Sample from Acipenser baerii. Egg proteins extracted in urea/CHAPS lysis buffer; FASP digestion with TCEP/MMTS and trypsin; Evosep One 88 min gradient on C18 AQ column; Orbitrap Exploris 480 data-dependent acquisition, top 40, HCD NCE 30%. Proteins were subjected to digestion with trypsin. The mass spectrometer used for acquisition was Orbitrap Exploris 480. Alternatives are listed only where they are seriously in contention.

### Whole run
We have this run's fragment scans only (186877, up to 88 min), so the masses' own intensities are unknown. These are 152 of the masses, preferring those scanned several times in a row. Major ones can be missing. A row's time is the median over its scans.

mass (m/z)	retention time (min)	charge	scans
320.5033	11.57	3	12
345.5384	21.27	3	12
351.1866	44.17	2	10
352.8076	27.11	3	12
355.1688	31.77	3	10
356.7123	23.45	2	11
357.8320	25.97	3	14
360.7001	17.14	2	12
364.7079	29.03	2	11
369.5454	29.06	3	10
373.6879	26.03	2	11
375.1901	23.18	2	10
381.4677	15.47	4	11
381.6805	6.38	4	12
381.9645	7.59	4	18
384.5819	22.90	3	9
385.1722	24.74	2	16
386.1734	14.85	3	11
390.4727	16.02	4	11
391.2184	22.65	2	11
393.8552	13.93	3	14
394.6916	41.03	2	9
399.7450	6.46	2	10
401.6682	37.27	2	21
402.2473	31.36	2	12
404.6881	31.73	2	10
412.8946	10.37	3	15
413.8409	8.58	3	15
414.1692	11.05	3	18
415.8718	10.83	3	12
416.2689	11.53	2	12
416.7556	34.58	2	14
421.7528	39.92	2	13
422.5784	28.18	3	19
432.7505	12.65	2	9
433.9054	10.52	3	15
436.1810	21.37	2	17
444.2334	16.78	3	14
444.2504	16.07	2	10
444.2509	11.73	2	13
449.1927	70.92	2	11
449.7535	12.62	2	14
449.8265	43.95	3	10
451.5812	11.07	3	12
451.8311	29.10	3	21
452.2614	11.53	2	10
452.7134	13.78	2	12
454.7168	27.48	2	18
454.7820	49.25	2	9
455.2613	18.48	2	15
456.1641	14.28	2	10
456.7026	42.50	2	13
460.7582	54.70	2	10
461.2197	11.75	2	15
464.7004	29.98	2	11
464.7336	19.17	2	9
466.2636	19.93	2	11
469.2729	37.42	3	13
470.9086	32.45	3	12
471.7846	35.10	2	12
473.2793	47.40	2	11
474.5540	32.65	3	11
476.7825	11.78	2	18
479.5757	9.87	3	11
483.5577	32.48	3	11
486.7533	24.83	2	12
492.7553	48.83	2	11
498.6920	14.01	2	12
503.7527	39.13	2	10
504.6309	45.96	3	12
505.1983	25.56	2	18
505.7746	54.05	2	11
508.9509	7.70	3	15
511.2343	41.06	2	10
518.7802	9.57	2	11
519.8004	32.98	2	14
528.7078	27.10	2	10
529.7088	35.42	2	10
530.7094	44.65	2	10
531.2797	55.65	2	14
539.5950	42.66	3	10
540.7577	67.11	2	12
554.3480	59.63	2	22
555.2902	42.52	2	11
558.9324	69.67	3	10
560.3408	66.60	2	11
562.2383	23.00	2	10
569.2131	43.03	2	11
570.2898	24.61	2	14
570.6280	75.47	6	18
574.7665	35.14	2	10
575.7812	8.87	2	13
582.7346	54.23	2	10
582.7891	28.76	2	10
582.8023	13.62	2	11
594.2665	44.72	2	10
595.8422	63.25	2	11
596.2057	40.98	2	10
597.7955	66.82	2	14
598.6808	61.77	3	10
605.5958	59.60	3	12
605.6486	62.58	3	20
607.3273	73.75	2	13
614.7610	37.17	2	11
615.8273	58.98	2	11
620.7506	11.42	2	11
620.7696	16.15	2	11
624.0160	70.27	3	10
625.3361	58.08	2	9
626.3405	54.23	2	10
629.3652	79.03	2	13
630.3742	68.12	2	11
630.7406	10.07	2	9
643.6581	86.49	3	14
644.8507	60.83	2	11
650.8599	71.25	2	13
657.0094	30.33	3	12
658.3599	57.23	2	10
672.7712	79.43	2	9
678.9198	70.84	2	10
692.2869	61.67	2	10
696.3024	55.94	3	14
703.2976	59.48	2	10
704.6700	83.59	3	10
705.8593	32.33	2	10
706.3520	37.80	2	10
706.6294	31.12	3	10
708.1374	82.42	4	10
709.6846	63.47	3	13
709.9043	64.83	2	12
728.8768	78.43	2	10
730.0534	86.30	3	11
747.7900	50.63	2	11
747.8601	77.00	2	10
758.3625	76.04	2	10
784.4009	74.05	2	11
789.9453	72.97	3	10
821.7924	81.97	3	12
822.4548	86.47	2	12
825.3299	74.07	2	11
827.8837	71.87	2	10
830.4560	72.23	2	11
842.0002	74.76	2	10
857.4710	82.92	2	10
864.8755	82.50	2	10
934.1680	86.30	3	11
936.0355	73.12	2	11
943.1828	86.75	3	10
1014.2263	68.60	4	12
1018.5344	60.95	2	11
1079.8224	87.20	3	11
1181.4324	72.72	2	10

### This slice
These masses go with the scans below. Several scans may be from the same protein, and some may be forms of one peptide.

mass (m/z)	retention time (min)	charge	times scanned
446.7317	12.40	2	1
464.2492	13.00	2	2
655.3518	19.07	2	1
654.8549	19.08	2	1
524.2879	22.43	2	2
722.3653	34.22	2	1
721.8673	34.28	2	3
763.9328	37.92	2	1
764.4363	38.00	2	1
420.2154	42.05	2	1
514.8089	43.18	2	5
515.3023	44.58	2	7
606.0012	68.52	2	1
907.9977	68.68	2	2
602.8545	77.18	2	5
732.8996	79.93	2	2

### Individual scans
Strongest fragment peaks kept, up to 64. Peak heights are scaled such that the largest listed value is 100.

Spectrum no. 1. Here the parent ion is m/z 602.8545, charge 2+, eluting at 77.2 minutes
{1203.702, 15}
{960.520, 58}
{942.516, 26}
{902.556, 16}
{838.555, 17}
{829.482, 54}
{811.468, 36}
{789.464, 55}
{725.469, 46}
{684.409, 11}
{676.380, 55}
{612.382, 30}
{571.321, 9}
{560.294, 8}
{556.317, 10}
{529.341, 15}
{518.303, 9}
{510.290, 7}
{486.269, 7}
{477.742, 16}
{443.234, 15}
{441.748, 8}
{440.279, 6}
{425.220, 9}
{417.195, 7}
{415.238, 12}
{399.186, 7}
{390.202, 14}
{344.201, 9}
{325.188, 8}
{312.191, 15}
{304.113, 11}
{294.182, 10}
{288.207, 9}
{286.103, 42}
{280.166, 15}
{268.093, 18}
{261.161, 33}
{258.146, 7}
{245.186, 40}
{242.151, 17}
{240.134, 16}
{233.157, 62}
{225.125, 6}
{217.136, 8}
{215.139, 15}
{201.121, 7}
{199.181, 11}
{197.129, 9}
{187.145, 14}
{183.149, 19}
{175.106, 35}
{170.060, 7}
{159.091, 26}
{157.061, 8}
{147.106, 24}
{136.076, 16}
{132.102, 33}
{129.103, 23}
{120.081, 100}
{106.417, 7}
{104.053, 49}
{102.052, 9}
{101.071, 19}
Fragment assignments:
mz,ion
132.10,y1
245.19,y2
261.16,b2
390.20,b3
518.30,b4
829.48,b7
415.24,b7^2
960.52,b8
811.47,b7-H2O
942.52,b8-H2O
294.18,internal-PIT-H2O
312.19,internal-PIT
443.23,internal-PITM
556.32,internal-PITML
104.05,M immonium
120.08,F immonium
Top candidate: FLEKPITMLL
P(correct): 99%
From: Acetyltransferase component of pyruvate dehydrogenase complex (EOD39_17255, A0A444V3V6, Acipenser ruthenus)

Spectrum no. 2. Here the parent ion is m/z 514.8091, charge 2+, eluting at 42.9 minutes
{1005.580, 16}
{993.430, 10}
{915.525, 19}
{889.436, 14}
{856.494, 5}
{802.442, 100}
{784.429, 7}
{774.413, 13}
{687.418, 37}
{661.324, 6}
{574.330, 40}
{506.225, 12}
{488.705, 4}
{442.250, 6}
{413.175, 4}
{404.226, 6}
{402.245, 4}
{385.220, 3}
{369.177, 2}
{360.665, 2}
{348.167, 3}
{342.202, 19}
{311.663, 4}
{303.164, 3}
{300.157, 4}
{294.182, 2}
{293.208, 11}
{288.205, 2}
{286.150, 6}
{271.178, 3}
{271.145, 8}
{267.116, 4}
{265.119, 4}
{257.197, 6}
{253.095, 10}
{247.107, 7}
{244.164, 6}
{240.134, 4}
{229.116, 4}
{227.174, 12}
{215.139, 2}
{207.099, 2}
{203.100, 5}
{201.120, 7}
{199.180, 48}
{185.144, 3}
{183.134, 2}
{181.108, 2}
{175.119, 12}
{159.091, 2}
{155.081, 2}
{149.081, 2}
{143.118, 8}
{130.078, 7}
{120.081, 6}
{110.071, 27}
Fragment assignments:
mz,ion
175.12,y1
574.33,y5
687.42,y6
802.44,y7
915.53,y8
227.17,b2
342.20,b3
784.43,y7-H2O
199.18,a2
229.12,internal-LD
Top candidate: LLDLQALSR
P(correct): 85%
From: Dynein heavy chain 7, axonemal-like (Dnah3, A0AAD8DFR8, Acipenser oxyrinchus)

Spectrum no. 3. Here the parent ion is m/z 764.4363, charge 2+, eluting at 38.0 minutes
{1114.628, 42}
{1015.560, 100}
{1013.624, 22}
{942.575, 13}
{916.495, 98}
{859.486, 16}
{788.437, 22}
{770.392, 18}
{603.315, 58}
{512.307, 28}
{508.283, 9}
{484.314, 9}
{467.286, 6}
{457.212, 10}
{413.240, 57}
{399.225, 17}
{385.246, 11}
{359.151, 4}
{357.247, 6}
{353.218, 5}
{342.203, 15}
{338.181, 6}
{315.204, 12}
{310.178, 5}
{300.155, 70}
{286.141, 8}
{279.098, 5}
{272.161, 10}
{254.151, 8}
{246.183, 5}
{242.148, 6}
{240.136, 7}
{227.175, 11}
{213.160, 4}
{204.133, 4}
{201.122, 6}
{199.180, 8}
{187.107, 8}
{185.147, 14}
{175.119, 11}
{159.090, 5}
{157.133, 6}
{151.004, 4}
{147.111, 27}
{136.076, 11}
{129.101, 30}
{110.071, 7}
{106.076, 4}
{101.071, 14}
Fragment assignments:
mz,ion
147.11,y1
246.18,y2
603.32,y5
788.44,y7
916.50,y9
1015.56,y10
508.28,y10^2
1114.63,y11
300.16,b3
413.24,b4
512.31,b5
129.10,y1-H2O
272.16,a3
385.25,a4
484.31,a5
199.18,internal-IL-CO
213.16,internal-LV
227.18,internal-IL
342.20,internal-DIL
457.21,internal-PEMV
Top candidate: ADILVVGAGKPEMVK at M+1
P(correct): 99%
From: C-1-tetrahydrofolate synthase, cytoplasmic (Mthfd1, A0AAD8D1I0, Acipenser oxyrinchus)

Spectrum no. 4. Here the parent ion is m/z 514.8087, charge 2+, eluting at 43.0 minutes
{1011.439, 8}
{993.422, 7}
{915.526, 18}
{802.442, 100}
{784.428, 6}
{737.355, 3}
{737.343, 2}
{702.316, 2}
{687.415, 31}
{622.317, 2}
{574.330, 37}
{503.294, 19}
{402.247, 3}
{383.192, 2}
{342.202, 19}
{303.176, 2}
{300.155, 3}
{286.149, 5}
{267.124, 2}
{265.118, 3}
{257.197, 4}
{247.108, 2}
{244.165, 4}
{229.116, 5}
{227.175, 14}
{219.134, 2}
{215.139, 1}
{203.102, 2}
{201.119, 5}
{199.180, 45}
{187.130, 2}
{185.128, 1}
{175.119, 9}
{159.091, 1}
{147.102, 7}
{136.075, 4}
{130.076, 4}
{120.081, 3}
Same precursor as scan 2 and at about the same time. Recurring here: that scan's b2, b3, y1, y5, y6, y7 and y8.
Fragment assignments:
mz,ion
175.12,y1
574.33,y5
687.42,y6
802.44,y7
915.53,y8
227.18,b2
342.20,b3
784.43,y7-H2O
199.18,a2
185.13,internal-AL
229.12,internal-LD
Top candidate: LLDLQALSR
P(correct): 85%
From: Dynein heavy chain 7, axonemal-like (Dnah3, A0AAD8DFR8, Acipenser oxyrinchus)

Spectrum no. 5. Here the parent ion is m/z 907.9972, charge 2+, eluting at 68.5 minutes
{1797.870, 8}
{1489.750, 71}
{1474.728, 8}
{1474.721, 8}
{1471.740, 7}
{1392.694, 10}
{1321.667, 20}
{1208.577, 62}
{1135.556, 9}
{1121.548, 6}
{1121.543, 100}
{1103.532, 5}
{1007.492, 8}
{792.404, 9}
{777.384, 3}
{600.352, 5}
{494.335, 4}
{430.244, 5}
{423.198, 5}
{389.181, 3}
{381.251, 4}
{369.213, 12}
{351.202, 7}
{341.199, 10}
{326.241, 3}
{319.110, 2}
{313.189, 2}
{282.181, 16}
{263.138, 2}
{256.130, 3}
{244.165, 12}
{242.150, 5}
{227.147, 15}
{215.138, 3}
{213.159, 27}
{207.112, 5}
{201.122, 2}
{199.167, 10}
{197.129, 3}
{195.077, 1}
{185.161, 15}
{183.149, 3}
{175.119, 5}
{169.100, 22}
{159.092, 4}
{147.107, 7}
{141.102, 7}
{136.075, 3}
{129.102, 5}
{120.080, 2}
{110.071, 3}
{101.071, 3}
Fragment assignments:
mz,ion
175.12,y1
792.40,y7
1121.54,y10
1208.58,y11
1321.67,y12
1392.69,y13
1489.75,y14
213.16,b2
326.24,b3
494.34,b5
1103.53,y10-H2O
1471.74,y14-H2O
201.12,internal-LS
282.18,internal-LPA
369.21,internal-PALS
101.07,Q immonium
Top candidate: VLLPALSPTMTMGTVQR
P(correct): 99%
From: Acetyltransferase component of pyruvate dehydrogenase complex (EOD39_17255, A0A444V3V6, Acipenser ruthenus)

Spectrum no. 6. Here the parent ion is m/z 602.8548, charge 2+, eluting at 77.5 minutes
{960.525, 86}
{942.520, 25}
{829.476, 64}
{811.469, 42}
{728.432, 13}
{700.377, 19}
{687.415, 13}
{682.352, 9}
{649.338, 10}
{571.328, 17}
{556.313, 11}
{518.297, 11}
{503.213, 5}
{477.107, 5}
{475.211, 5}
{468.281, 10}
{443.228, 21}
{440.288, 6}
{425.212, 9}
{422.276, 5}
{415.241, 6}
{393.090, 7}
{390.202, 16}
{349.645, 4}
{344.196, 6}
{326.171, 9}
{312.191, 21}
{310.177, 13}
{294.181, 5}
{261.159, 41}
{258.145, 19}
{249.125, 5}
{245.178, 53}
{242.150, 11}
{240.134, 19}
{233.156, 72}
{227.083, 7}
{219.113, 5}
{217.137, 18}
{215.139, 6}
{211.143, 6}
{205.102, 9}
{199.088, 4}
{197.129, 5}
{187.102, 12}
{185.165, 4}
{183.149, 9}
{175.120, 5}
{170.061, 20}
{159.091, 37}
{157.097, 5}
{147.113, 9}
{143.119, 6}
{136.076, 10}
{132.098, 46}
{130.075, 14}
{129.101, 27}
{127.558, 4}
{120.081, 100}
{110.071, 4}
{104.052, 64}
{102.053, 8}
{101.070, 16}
Same precursor as scan 1 and at about the same time. Recurring here: scan 1's b2, b3, b4, b7, b7^2 and b8.
Fragment assignments:
mz,ion
687.42,y6
261.16,b2
390.20,b3
518.30,b4
728.43,b6
829.48,b7
415.24,b7^2
960.53,b8
811.47,b7-H2O
942.52,b8-H2O
183.15,internal-PI-CO
197.13,internal-IT-H2O
211.14,internal-PI
215.14,internal-IT
240.13,internal-EK-H2O
258.15,internal-EK
294.18,internal-PIT-H2O
312.19,internal-PIT
440.29,internal-KPIT
443.23,internal-PITM
468.28,internal-LEKP
556.31,internal-PITML
104.05,M immonium
120.08,F immonium
Top candidate: FLEKPITMLL
P(correct): 99%
From: Acetyltransferase component of pyruvate dehydrogenase complex (EOD39_17255, A0A444V3V6, Acipenser ruthenus)

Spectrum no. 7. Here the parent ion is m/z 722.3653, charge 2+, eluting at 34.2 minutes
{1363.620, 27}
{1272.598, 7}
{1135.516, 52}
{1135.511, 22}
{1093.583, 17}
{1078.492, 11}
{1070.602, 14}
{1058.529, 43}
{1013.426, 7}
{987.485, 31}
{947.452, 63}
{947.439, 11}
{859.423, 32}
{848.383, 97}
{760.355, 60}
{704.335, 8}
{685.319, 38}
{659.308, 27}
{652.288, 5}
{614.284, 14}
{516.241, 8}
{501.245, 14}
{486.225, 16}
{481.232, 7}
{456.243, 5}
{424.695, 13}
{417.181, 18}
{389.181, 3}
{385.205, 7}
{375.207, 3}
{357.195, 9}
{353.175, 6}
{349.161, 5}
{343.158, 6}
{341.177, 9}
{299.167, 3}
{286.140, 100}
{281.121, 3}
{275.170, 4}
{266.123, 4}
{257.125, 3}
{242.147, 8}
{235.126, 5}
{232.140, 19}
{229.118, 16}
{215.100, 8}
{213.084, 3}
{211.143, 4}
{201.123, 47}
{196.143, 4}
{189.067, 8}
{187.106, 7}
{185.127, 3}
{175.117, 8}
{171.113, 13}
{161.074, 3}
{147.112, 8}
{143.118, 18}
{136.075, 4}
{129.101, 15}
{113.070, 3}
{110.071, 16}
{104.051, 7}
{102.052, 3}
Fragment assignments:
mz,ion
175.12,y1
232.14,y2
501.25,y5
659.31,y7
760.36,y8
859.42,y9
987.49,y10
1058.53,y11
1272.60,y13
171.11,b2
286.14,b3
385.21,b4
456.24,b5
143.12,a2
Top candidate: GIDVAQVTGTGPDGR at M+1
P(correct): 99%
From: Acetyltransferase component of pyruvate dehydrogenase complex (EOD39_17255, A0A444V3V6, Acipenser ruthenus)

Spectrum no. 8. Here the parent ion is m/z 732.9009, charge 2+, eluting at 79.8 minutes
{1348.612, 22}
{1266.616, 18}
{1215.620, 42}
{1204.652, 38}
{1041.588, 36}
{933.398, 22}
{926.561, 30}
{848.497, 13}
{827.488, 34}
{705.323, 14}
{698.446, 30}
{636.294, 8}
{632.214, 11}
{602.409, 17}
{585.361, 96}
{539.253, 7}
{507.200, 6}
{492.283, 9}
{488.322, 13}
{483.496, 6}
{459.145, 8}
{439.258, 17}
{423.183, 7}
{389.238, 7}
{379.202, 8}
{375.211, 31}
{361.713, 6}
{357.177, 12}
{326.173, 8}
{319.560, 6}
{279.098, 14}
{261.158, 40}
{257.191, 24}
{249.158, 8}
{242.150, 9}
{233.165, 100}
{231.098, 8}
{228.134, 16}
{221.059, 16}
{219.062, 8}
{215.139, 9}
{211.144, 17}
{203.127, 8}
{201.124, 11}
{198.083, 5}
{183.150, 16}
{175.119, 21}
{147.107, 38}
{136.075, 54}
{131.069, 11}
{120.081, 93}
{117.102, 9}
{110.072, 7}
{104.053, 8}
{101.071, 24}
Fragment assignments:
mz,ion
585.36,y5
698.45,y6
827.49,y7
926.56,y8
1041.59,y9
1204.65,y10
261.16,b2
539.25,b4
233.17,a2
183.15,internal-LP-CO
211.14,internal-LP
279.10,internal-YD
439.26,internal-VELP
120.08,F immonium
136.08,Y immonium
Top candidate: FLYDVELPIIDK
P(correct): 99%
From: C-1-tetrahydrofolate synthase, cytoplasmic (Mthfd1, A0AAD8D1I0, Acipenser oxyrinchus)

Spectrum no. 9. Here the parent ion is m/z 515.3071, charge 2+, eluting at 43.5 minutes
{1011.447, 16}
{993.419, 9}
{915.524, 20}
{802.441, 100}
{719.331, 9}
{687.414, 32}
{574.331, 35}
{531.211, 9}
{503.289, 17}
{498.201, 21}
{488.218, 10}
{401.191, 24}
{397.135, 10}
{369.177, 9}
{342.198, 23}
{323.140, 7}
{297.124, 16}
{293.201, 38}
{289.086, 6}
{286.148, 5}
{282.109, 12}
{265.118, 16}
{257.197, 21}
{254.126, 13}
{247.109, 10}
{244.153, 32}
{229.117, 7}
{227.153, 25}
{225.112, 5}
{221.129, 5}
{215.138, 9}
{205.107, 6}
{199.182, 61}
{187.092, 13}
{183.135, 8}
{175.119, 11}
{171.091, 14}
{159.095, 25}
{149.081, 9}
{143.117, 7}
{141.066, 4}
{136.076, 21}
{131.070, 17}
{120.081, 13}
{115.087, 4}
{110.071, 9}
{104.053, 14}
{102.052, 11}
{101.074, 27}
Fragment assignments:
mz,ion
175.12,y1
574.33,y5
687.41,y6
802.44,y7
915.52,y8
342.20,b3
199.18,a2
Top candidate: LLDLQALSR at M+1
P(correct): 98%
From: Dynein heavy chain 7, axonemal-like (Dnah3, A0AAD8DFR8, Acipenser oxyrinchus)

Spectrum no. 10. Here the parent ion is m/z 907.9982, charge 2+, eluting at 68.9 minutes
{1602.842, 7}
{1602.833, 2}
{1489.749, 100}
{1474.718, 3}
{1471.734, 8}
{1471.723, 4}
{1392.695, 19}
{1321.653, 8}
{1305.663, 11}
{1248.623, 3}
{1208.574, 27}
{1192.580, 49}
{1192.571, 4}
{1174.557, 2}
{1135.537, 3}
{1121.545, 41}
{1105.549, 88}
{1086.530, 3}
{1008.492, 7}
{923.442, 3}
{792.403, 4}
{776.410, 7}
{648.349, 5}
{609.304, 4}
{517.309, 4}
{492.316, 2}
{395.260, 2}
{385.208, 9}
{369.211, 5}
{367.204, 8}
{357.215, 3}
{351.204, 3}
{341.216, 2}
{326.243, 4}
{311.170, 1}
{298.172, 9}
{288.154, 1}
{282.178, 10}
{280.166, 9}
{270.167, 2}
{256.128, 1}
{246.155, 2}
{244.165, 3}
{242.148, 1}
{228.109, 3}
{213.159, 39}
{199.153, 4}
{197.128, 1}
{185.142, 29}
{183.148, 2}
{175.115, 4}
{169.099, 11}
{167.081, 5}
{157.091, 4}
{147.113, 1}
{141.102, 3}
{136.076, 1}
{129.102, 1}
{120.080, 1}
Fragment assignments:
mz,ion
246.16,y2
517.31,y5
648.35,y6
776.41,y7
1008.49,y9
1105.55,y10
1192.58,y11
1305.66,y12
1392.70,y13
1489.75,y14
1602.83,y15
213.16,b2
326.24,b3
1471.73,y14-H2O
492.32,b5-H2O
288.15,internal-SLS
385.21,internal-PSLS
Top candidate: VLLPSLSPTMQMGTIAR
P(correct): 99%
From: a variant or close relative of Acetyltransferase component of pyruvate dehydrogenase complex (EOD39_17255, A0A444V3V6, Acipenser ruthenus)

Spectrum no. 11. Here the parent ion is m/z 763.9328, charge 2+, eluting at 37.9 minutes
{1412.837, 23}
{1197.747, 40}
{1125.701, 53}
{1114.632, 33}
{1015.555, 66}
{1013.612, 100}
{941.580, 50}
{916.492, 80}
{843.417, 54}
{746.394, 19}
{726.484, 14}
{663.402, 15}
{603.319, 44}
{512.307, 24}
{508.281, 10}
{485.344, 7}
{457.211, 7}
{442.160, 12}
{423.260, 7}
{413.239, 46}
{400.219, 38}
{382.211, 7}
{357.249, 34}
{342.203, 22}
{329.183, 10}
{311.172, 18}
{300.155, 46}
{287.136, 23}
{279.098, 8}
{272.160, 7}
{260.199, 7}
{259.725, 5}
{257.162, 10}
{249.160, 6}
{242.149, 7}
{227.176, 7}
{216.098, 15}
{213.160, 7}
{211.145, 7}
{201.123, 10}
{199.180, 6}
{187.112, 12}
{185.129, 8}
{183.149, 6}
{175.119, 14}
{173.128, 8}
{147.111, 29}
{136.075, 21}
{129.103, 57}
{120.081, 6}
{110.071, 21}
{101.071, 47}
Fragment assignments:
mz,ion
147.11,y1
603.32,y5
916.49,y9
1015.56,y10
508.28,y10^2
1114.63,y11
300.16,b3
413.24,b4
512.31,b5
129.10,y1-H2O
272.16,a3
257.16,internal-AGK
342.20,internal-DIL
457.21,internal-PEMV
Top candidate: ADILVVGAGKPEMVK
P(correct): 90%
From: C-1-tetrahydrofolate synthase, cytoplasmic (Mthfd1, A0AAD8D1I0, Acipenser oxyrinchus)
Further peaks fit a co-eluting peptide: LSQALASQLQKPIK (2+), giving b2 201.12, y2 260.20, b3 329.18, y3 357.25, b4 400.22, y4 485.34, y6 726.48, y8 941.58, y10 1125.70

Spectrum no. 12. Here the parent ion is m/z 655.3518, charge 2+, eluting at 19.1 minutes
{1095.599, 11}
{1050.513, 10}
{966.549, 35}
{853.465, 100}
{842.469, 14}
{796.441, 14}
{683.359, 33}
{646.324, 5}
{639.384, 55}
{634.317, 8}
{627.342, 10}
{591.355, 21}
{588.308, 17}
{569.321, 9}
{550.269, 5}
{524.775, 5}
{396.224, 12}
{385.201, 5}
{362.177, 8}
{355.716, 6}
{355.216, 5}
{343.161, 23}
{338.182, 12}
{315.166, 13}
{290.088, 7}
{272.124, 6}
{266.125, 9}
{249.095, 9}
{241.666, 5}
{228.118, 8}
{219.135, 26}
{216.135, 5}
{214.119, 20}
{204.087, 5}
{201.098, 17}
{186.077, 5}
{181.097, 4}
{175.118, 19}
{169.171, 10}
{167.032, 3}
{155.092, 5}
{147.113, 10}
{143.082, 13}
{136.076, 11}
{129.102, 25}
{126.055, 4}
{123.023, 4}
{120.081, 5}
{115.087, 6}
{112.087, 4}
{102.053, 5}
Fragment assignments:
mz,ion
175.12,y1
569.32,y5
683.36,y6
796.44,y7
853.47,y8
966.55,y9
1095.60,y10
143.08,b2
214.12,b3
343.16,b4
115.09,a2
315.17,a4
272.12,internal-AAE
112.09,R-NH3 immonium
Top candidate: AAAEIGINASHVR at M+1
P(correct): 90%
From: C-1-tetrahydrofolate synthase, cytoplasmic (Mthfd1, A0AAD8D1I0, Acipenser oxyrinchus)

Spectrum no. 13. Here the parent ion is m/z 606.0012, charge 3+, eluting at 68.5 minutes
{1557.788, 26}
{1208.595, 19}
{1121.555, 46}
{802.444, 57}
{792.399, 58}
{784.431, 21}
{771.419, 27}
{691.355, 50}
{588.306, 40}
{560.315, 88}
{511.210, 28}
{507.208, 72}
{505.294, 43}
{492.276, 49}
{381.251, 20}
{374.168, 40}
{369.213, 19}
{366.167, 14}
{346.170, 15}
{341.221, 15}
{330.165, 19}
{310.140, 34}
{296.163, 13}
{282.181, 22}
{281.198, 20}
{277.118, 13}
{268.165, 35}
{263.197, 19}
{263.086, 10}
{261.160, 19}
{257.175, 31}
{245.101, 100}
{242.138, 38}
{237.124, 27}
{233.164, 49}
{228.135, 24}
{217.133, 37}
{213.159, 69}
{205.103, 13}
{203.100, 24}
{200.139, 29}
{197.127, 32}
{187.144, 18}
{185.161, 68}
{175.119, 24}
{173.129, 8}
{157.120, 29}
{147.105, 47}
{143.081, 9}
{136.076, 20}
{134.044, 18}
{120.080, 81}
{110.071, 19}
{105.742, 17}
Fragment assignments:
mz,ion
175.12,y1
560.32,y5
691.36,y6
792.40,y7
1121.56,y10
213.16,b2
Top candidate: VLLPALSPTMTMGTVQR at M+1
P(correct): 90%
From: Acetyltransferase component of pyruvate dehydrogenase complex (EOD39_17255, A0A444V3V6, Acipenser ruthenus)

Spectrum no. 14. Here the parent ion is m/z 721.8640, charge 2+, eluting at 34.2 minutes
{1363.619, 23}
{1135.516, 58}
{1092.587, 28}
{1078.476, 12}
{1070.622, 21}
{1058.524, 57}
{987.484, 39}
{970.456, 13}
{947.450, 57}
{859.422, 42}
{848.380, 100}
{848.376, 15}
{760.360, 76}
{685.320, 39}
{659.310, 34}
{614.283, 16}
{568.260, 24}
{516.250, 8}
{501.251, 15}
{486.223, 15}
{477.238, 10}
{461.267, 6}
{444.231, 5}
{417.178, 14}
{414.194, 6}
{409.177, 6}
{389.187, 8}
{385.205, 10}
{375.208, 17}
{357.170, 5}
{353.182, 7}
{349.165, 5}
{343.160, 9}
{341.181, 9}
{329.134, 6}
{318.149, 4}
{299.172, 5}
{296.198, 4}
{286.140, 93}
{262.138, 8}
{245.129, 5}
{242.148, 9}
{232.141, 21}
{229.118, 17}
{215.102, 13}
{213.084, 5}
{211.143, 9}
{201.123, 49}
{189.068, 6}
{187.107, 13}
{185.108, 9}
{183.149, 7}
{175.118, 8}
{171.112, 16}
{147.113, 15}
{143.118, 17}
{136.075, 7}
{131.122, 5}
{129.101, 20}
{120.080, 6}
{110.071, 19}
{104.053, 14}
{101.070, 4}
Fragment assignments:
mz,ion
175.12,y1
232.14,y2
501.25,y5
659.31,y7
760.36,y8
859.42,y9
987.48,y10
1058.52,y11
171.11,b2
286.14,b3
385.21,b4
970.46,y10-NH3
143.12,a2
299.17,internal-VAQ
101.07,Q immonium
Top candidate: GIDVAQVTGTGPDGR
P(correct): 99%
From: Acetyltransferase component of pyruvate dehydrogenase complex (EOD39_17255, A0A444V3V6, Acipenser ruthenus)

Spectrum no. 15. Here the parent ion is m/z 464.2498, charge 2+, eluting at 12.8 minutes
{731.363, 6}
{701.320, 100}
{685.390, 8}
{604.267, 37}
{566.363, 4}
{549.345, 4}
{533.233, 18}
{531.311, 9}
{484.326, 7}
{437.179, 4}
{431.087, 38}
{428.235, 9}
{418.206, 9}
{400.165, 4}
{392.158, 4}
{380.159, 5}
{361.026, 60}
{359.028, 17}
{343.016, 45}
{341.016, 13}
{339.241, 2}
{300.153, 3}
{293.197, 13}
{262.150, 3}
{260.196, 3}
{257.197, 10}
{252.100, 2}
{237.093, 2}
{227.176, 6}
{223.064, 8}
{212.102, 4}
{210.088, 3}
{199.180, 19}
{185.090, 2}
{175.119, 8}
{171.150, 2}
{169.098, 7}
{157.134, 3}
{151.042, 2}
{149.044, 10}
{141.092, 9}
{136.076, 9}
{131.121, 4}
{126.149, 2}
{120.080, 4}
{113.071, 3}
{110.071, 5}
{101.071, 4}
Fragment assignments:
mz,ion
175.12,y1
418.21,y3
533.23,y4
604.27,y5
701.32,y6
227.18,b2
199.18,a2
Top candidate: LLPADNER
P(correct): 75%
From: Acetyltransferase component of pyruvate dehydrogenase complex (EOD39_17255, A0A444V3V6, Acipenser ruthenus), if the peptide is right

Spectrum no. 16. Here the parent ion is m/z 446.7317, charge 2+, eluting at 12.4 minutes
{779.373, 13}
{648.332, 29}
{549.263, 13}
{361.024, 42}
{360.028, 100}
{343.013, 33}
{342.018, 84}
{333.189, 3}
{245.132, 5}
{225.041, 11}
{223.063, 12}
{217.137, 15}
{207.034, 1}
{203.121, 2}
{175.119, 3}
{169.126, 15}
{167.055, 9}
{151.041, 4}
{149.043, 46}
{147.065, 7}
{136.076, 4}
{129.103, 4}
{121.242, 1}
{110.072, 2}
Fragment assignments:
mz,ion
175.12,y1
333.19,y3
549.26,y5
648.33,y6
779.37,y7
245.13,b2
217.14,a2
Top candidate: IMVSEGTR
P(correct): 99%
From: Acetyltransferase component of pyruvate dehydrogenase complex (EOD39_17255, A0A444V3V6, Acipenser ruthenus)

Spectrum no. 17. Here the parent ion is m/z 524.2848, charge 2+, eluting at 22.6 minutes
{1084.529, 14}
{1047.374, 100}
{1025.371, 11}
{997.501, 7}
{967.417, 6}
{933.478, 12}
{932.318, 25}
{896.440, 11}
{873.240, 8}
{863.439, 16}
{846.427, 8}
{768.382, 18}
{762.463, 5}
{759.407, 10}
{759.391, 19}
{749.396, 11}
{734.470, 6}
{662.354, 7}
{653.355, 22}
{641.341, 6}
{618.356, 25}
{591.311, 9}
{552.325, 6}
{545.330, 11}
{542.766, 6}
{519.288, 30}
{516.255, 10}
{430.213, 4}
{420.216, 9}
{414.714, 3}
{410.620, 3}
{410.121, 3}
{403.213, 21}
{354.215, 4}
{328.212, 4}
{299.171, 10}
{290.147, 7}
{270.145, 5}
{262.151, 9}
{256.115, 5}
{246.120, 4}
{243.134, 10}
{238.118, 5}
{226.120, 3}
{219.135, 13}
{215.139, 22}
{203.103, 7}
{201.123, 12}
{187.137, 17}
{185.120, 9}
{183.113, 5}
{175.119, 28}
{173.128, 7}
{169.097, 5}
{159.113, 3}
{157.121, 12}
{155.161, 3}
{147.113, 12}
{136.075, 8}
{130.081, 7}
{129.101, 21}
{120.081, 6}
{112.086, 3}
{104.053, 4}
Fragment assignments:
mz,ion
175.12,y1
262.15,y2
420.22,y4
519.29,y5
618.36,y6
749.40,y7
863.44,y8
299.17,b3
430.21,b4
104.05,M immonium
112.09,R-NH3 immonium
Top candidate: LANMVVASSR
P(correct): 99%
From: C-1-tetrahydrofolate synthase, cytoplasmic (Mthfd1, A0AAD8D1I0, Acipenser oxyrinchus)

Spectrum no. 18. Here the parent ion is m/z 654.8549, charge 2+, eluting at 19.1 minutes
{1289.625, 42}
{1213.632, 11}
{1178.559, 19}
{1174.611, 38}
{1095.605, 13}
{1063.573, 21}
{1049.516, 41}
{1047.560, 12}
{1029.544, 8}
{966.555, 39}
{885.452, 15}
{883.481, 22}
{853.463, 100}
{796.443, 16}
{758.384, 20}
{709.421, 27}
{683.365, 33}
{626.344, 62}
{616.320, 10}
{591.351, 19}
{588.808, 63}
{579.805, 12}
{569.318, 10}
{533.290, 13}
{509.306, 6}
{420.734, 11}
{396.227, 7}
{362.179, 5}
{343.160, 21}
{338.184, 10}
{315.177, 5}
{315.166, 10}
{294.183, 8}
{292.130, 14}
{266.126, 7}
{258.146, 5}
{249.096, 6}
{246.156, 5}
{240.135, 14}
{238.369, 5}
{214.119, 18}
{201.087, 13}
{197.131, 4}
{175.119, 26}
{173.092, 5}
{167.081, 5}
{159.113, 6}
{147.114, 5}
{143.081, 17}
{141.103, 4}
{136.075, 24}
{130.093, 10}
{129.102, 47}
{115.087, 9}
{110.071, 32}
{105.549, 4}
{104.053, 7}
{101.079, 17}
Fragment assignments:
mz,ion
175.12,y1
569.32,y5
683.37,y6
796.44,y7
853.46,y8
966.56,y9
1095.61,y10
143.08,b2
214.12,b3
343.16,b4
626.34,b7
115.09,a2
315.17,a4
110.07,H immonium
Top candidate: AAAEIGINASHVR
P(correct): 99%
From: C-1-tetrahydrofolate synthase, cytoplasmic (Mthfd1, A0AAD8D1I0, Acipenser oxyrinchus)

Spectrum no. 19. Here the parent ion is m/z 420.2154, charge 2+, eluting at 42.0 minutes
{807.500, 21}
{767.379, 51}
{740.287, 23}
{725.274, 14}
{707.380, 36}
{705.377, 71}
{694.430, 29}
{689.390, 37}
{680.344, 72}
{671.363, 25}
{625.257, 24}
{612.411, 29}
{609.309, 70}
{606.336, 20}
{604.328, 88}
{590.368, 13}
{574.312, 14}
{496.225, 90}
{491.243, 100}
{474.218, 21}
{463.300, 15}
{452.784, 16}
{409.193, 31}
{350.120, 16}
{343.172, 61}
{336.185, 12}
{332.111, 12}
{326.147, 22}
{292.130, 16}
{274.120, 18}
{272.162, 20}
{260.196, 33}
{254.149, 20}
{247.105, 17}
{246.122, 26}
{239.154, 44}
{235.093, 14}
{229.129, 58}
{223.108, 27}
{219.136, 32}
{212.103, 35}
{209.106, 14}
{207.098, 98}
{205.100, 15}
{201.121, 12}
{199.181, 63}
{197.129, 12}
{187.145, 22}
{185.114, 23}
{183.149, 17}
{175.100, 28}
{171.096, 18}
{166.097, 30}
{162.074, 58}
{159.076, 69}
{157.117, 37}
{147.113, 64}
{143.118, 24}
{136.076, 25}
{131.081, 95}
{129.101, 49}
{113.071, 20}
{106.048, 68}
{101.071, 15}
Fragment assignments:
mz,ion
147.11,y1
260.20,y2
409.19,y3
496.23,y4
609.31,y5
680.34,y6
767.38,y7
159.08,b2
129.10,y1-H2O
212.10,b3-H2O
131.08,a2
254.15,internal-SAL-H2O
272.16,internal-SAL
332.11,internal-LSC[+45.9877]-H2O
350.12,internal-LSC[+45.9877]
Top candidate: ASALSC[+45.9877]LK at M+1
P(correct): 99%
From: Acetyltransferase component of pyruvate dehydrogenase complex (EOD39_17255, A0A444V3V6, Acipenser ruthenus)

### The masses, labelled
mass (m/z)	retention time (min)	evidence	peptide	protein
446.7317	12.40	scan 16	IMVSEGTR	Acetyltransferase component of pyruvate dehydrogenase complex (A0A444V3V6)
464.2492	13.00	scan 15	LLPADNER (uncertain)	Acetyltransferase component of pyruvate dehydrogenase complex (A0A444V3V6), if the peptide is right
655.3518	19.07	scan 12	AAAEIGINASHVR at M+1	Mthfd1
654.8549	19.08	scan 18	AAAEIGINASHVR	Mthfd1
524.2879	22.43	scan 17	LANMVVASSR	Mthfd1
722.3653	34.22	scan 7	GIDVAQVTGTGPDGR at M+1	Acetyltransferase component of pyruvate dehydrogenase complex (A0A444V3V6)
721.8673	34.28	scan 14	GIDVAQVTGTGPDGR	Acetyltransferase component of pyruvate dehydrogenase complex (A0A444V3V6)
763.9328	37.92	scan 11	ADILVVGAGKPEMVK	Mthfd1
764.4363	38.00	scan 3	ADILVVGAGKPEMVK at M+1	Mthfd1
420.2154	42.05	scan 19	ASALSC[+45.9877]LK at M+1	Acetyltransferase component of pyruvate dehydrogenase complex (A0A444V3V6)
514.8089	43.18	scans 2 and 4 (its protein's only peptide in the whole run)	LLDLQALSR	Dnah3 (rests on one peptide)
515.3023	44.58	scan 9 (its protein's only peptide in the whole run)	LLDLQALSR at M+1	Dnah3 (rests on one peptide)
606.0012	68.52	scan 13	VLLPALSPTMTMGTVQR at M+1	Acetyltransferase component of pyruvate dehydrogenase complex (A0A444V3V6)
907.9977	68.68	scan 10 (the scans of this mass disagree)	VLLPSLSPTMQMGTIAR	a variant or close relative of Acetyltransferase component of pyruvate dehydrogenase complex (A0A444V3V6)
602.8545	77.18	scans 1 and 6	FLEKPITMLL	Acetyltransferase component of pyruvate dehydrogenase complex (A0A444V3V6)
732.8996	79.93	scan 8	FLYDVELPIIDK	Mthfd1

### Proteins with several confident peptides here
- Scans 1, 5, 6, 7, 10, 13, 14, 16 and 19: 6 peptides of Acetyltransferase component of pyruvate dehydrogenase complex (EOD39_17255, A0A444V3V6, Acipenser ruthenus) or of its close relatives. Scan 15 may belong here too.
- Scans 3, 8, 11, 12, 17 and 18: 4 peptides of C-1-tetrahydrofolate synthase, cytoplasmic (Mthfd1, A0AAD8D1I0, Acipenser oxyrinchus). These scans cover residues 58-70, 214-228, 597-606 and 825-836 of its 946 residues.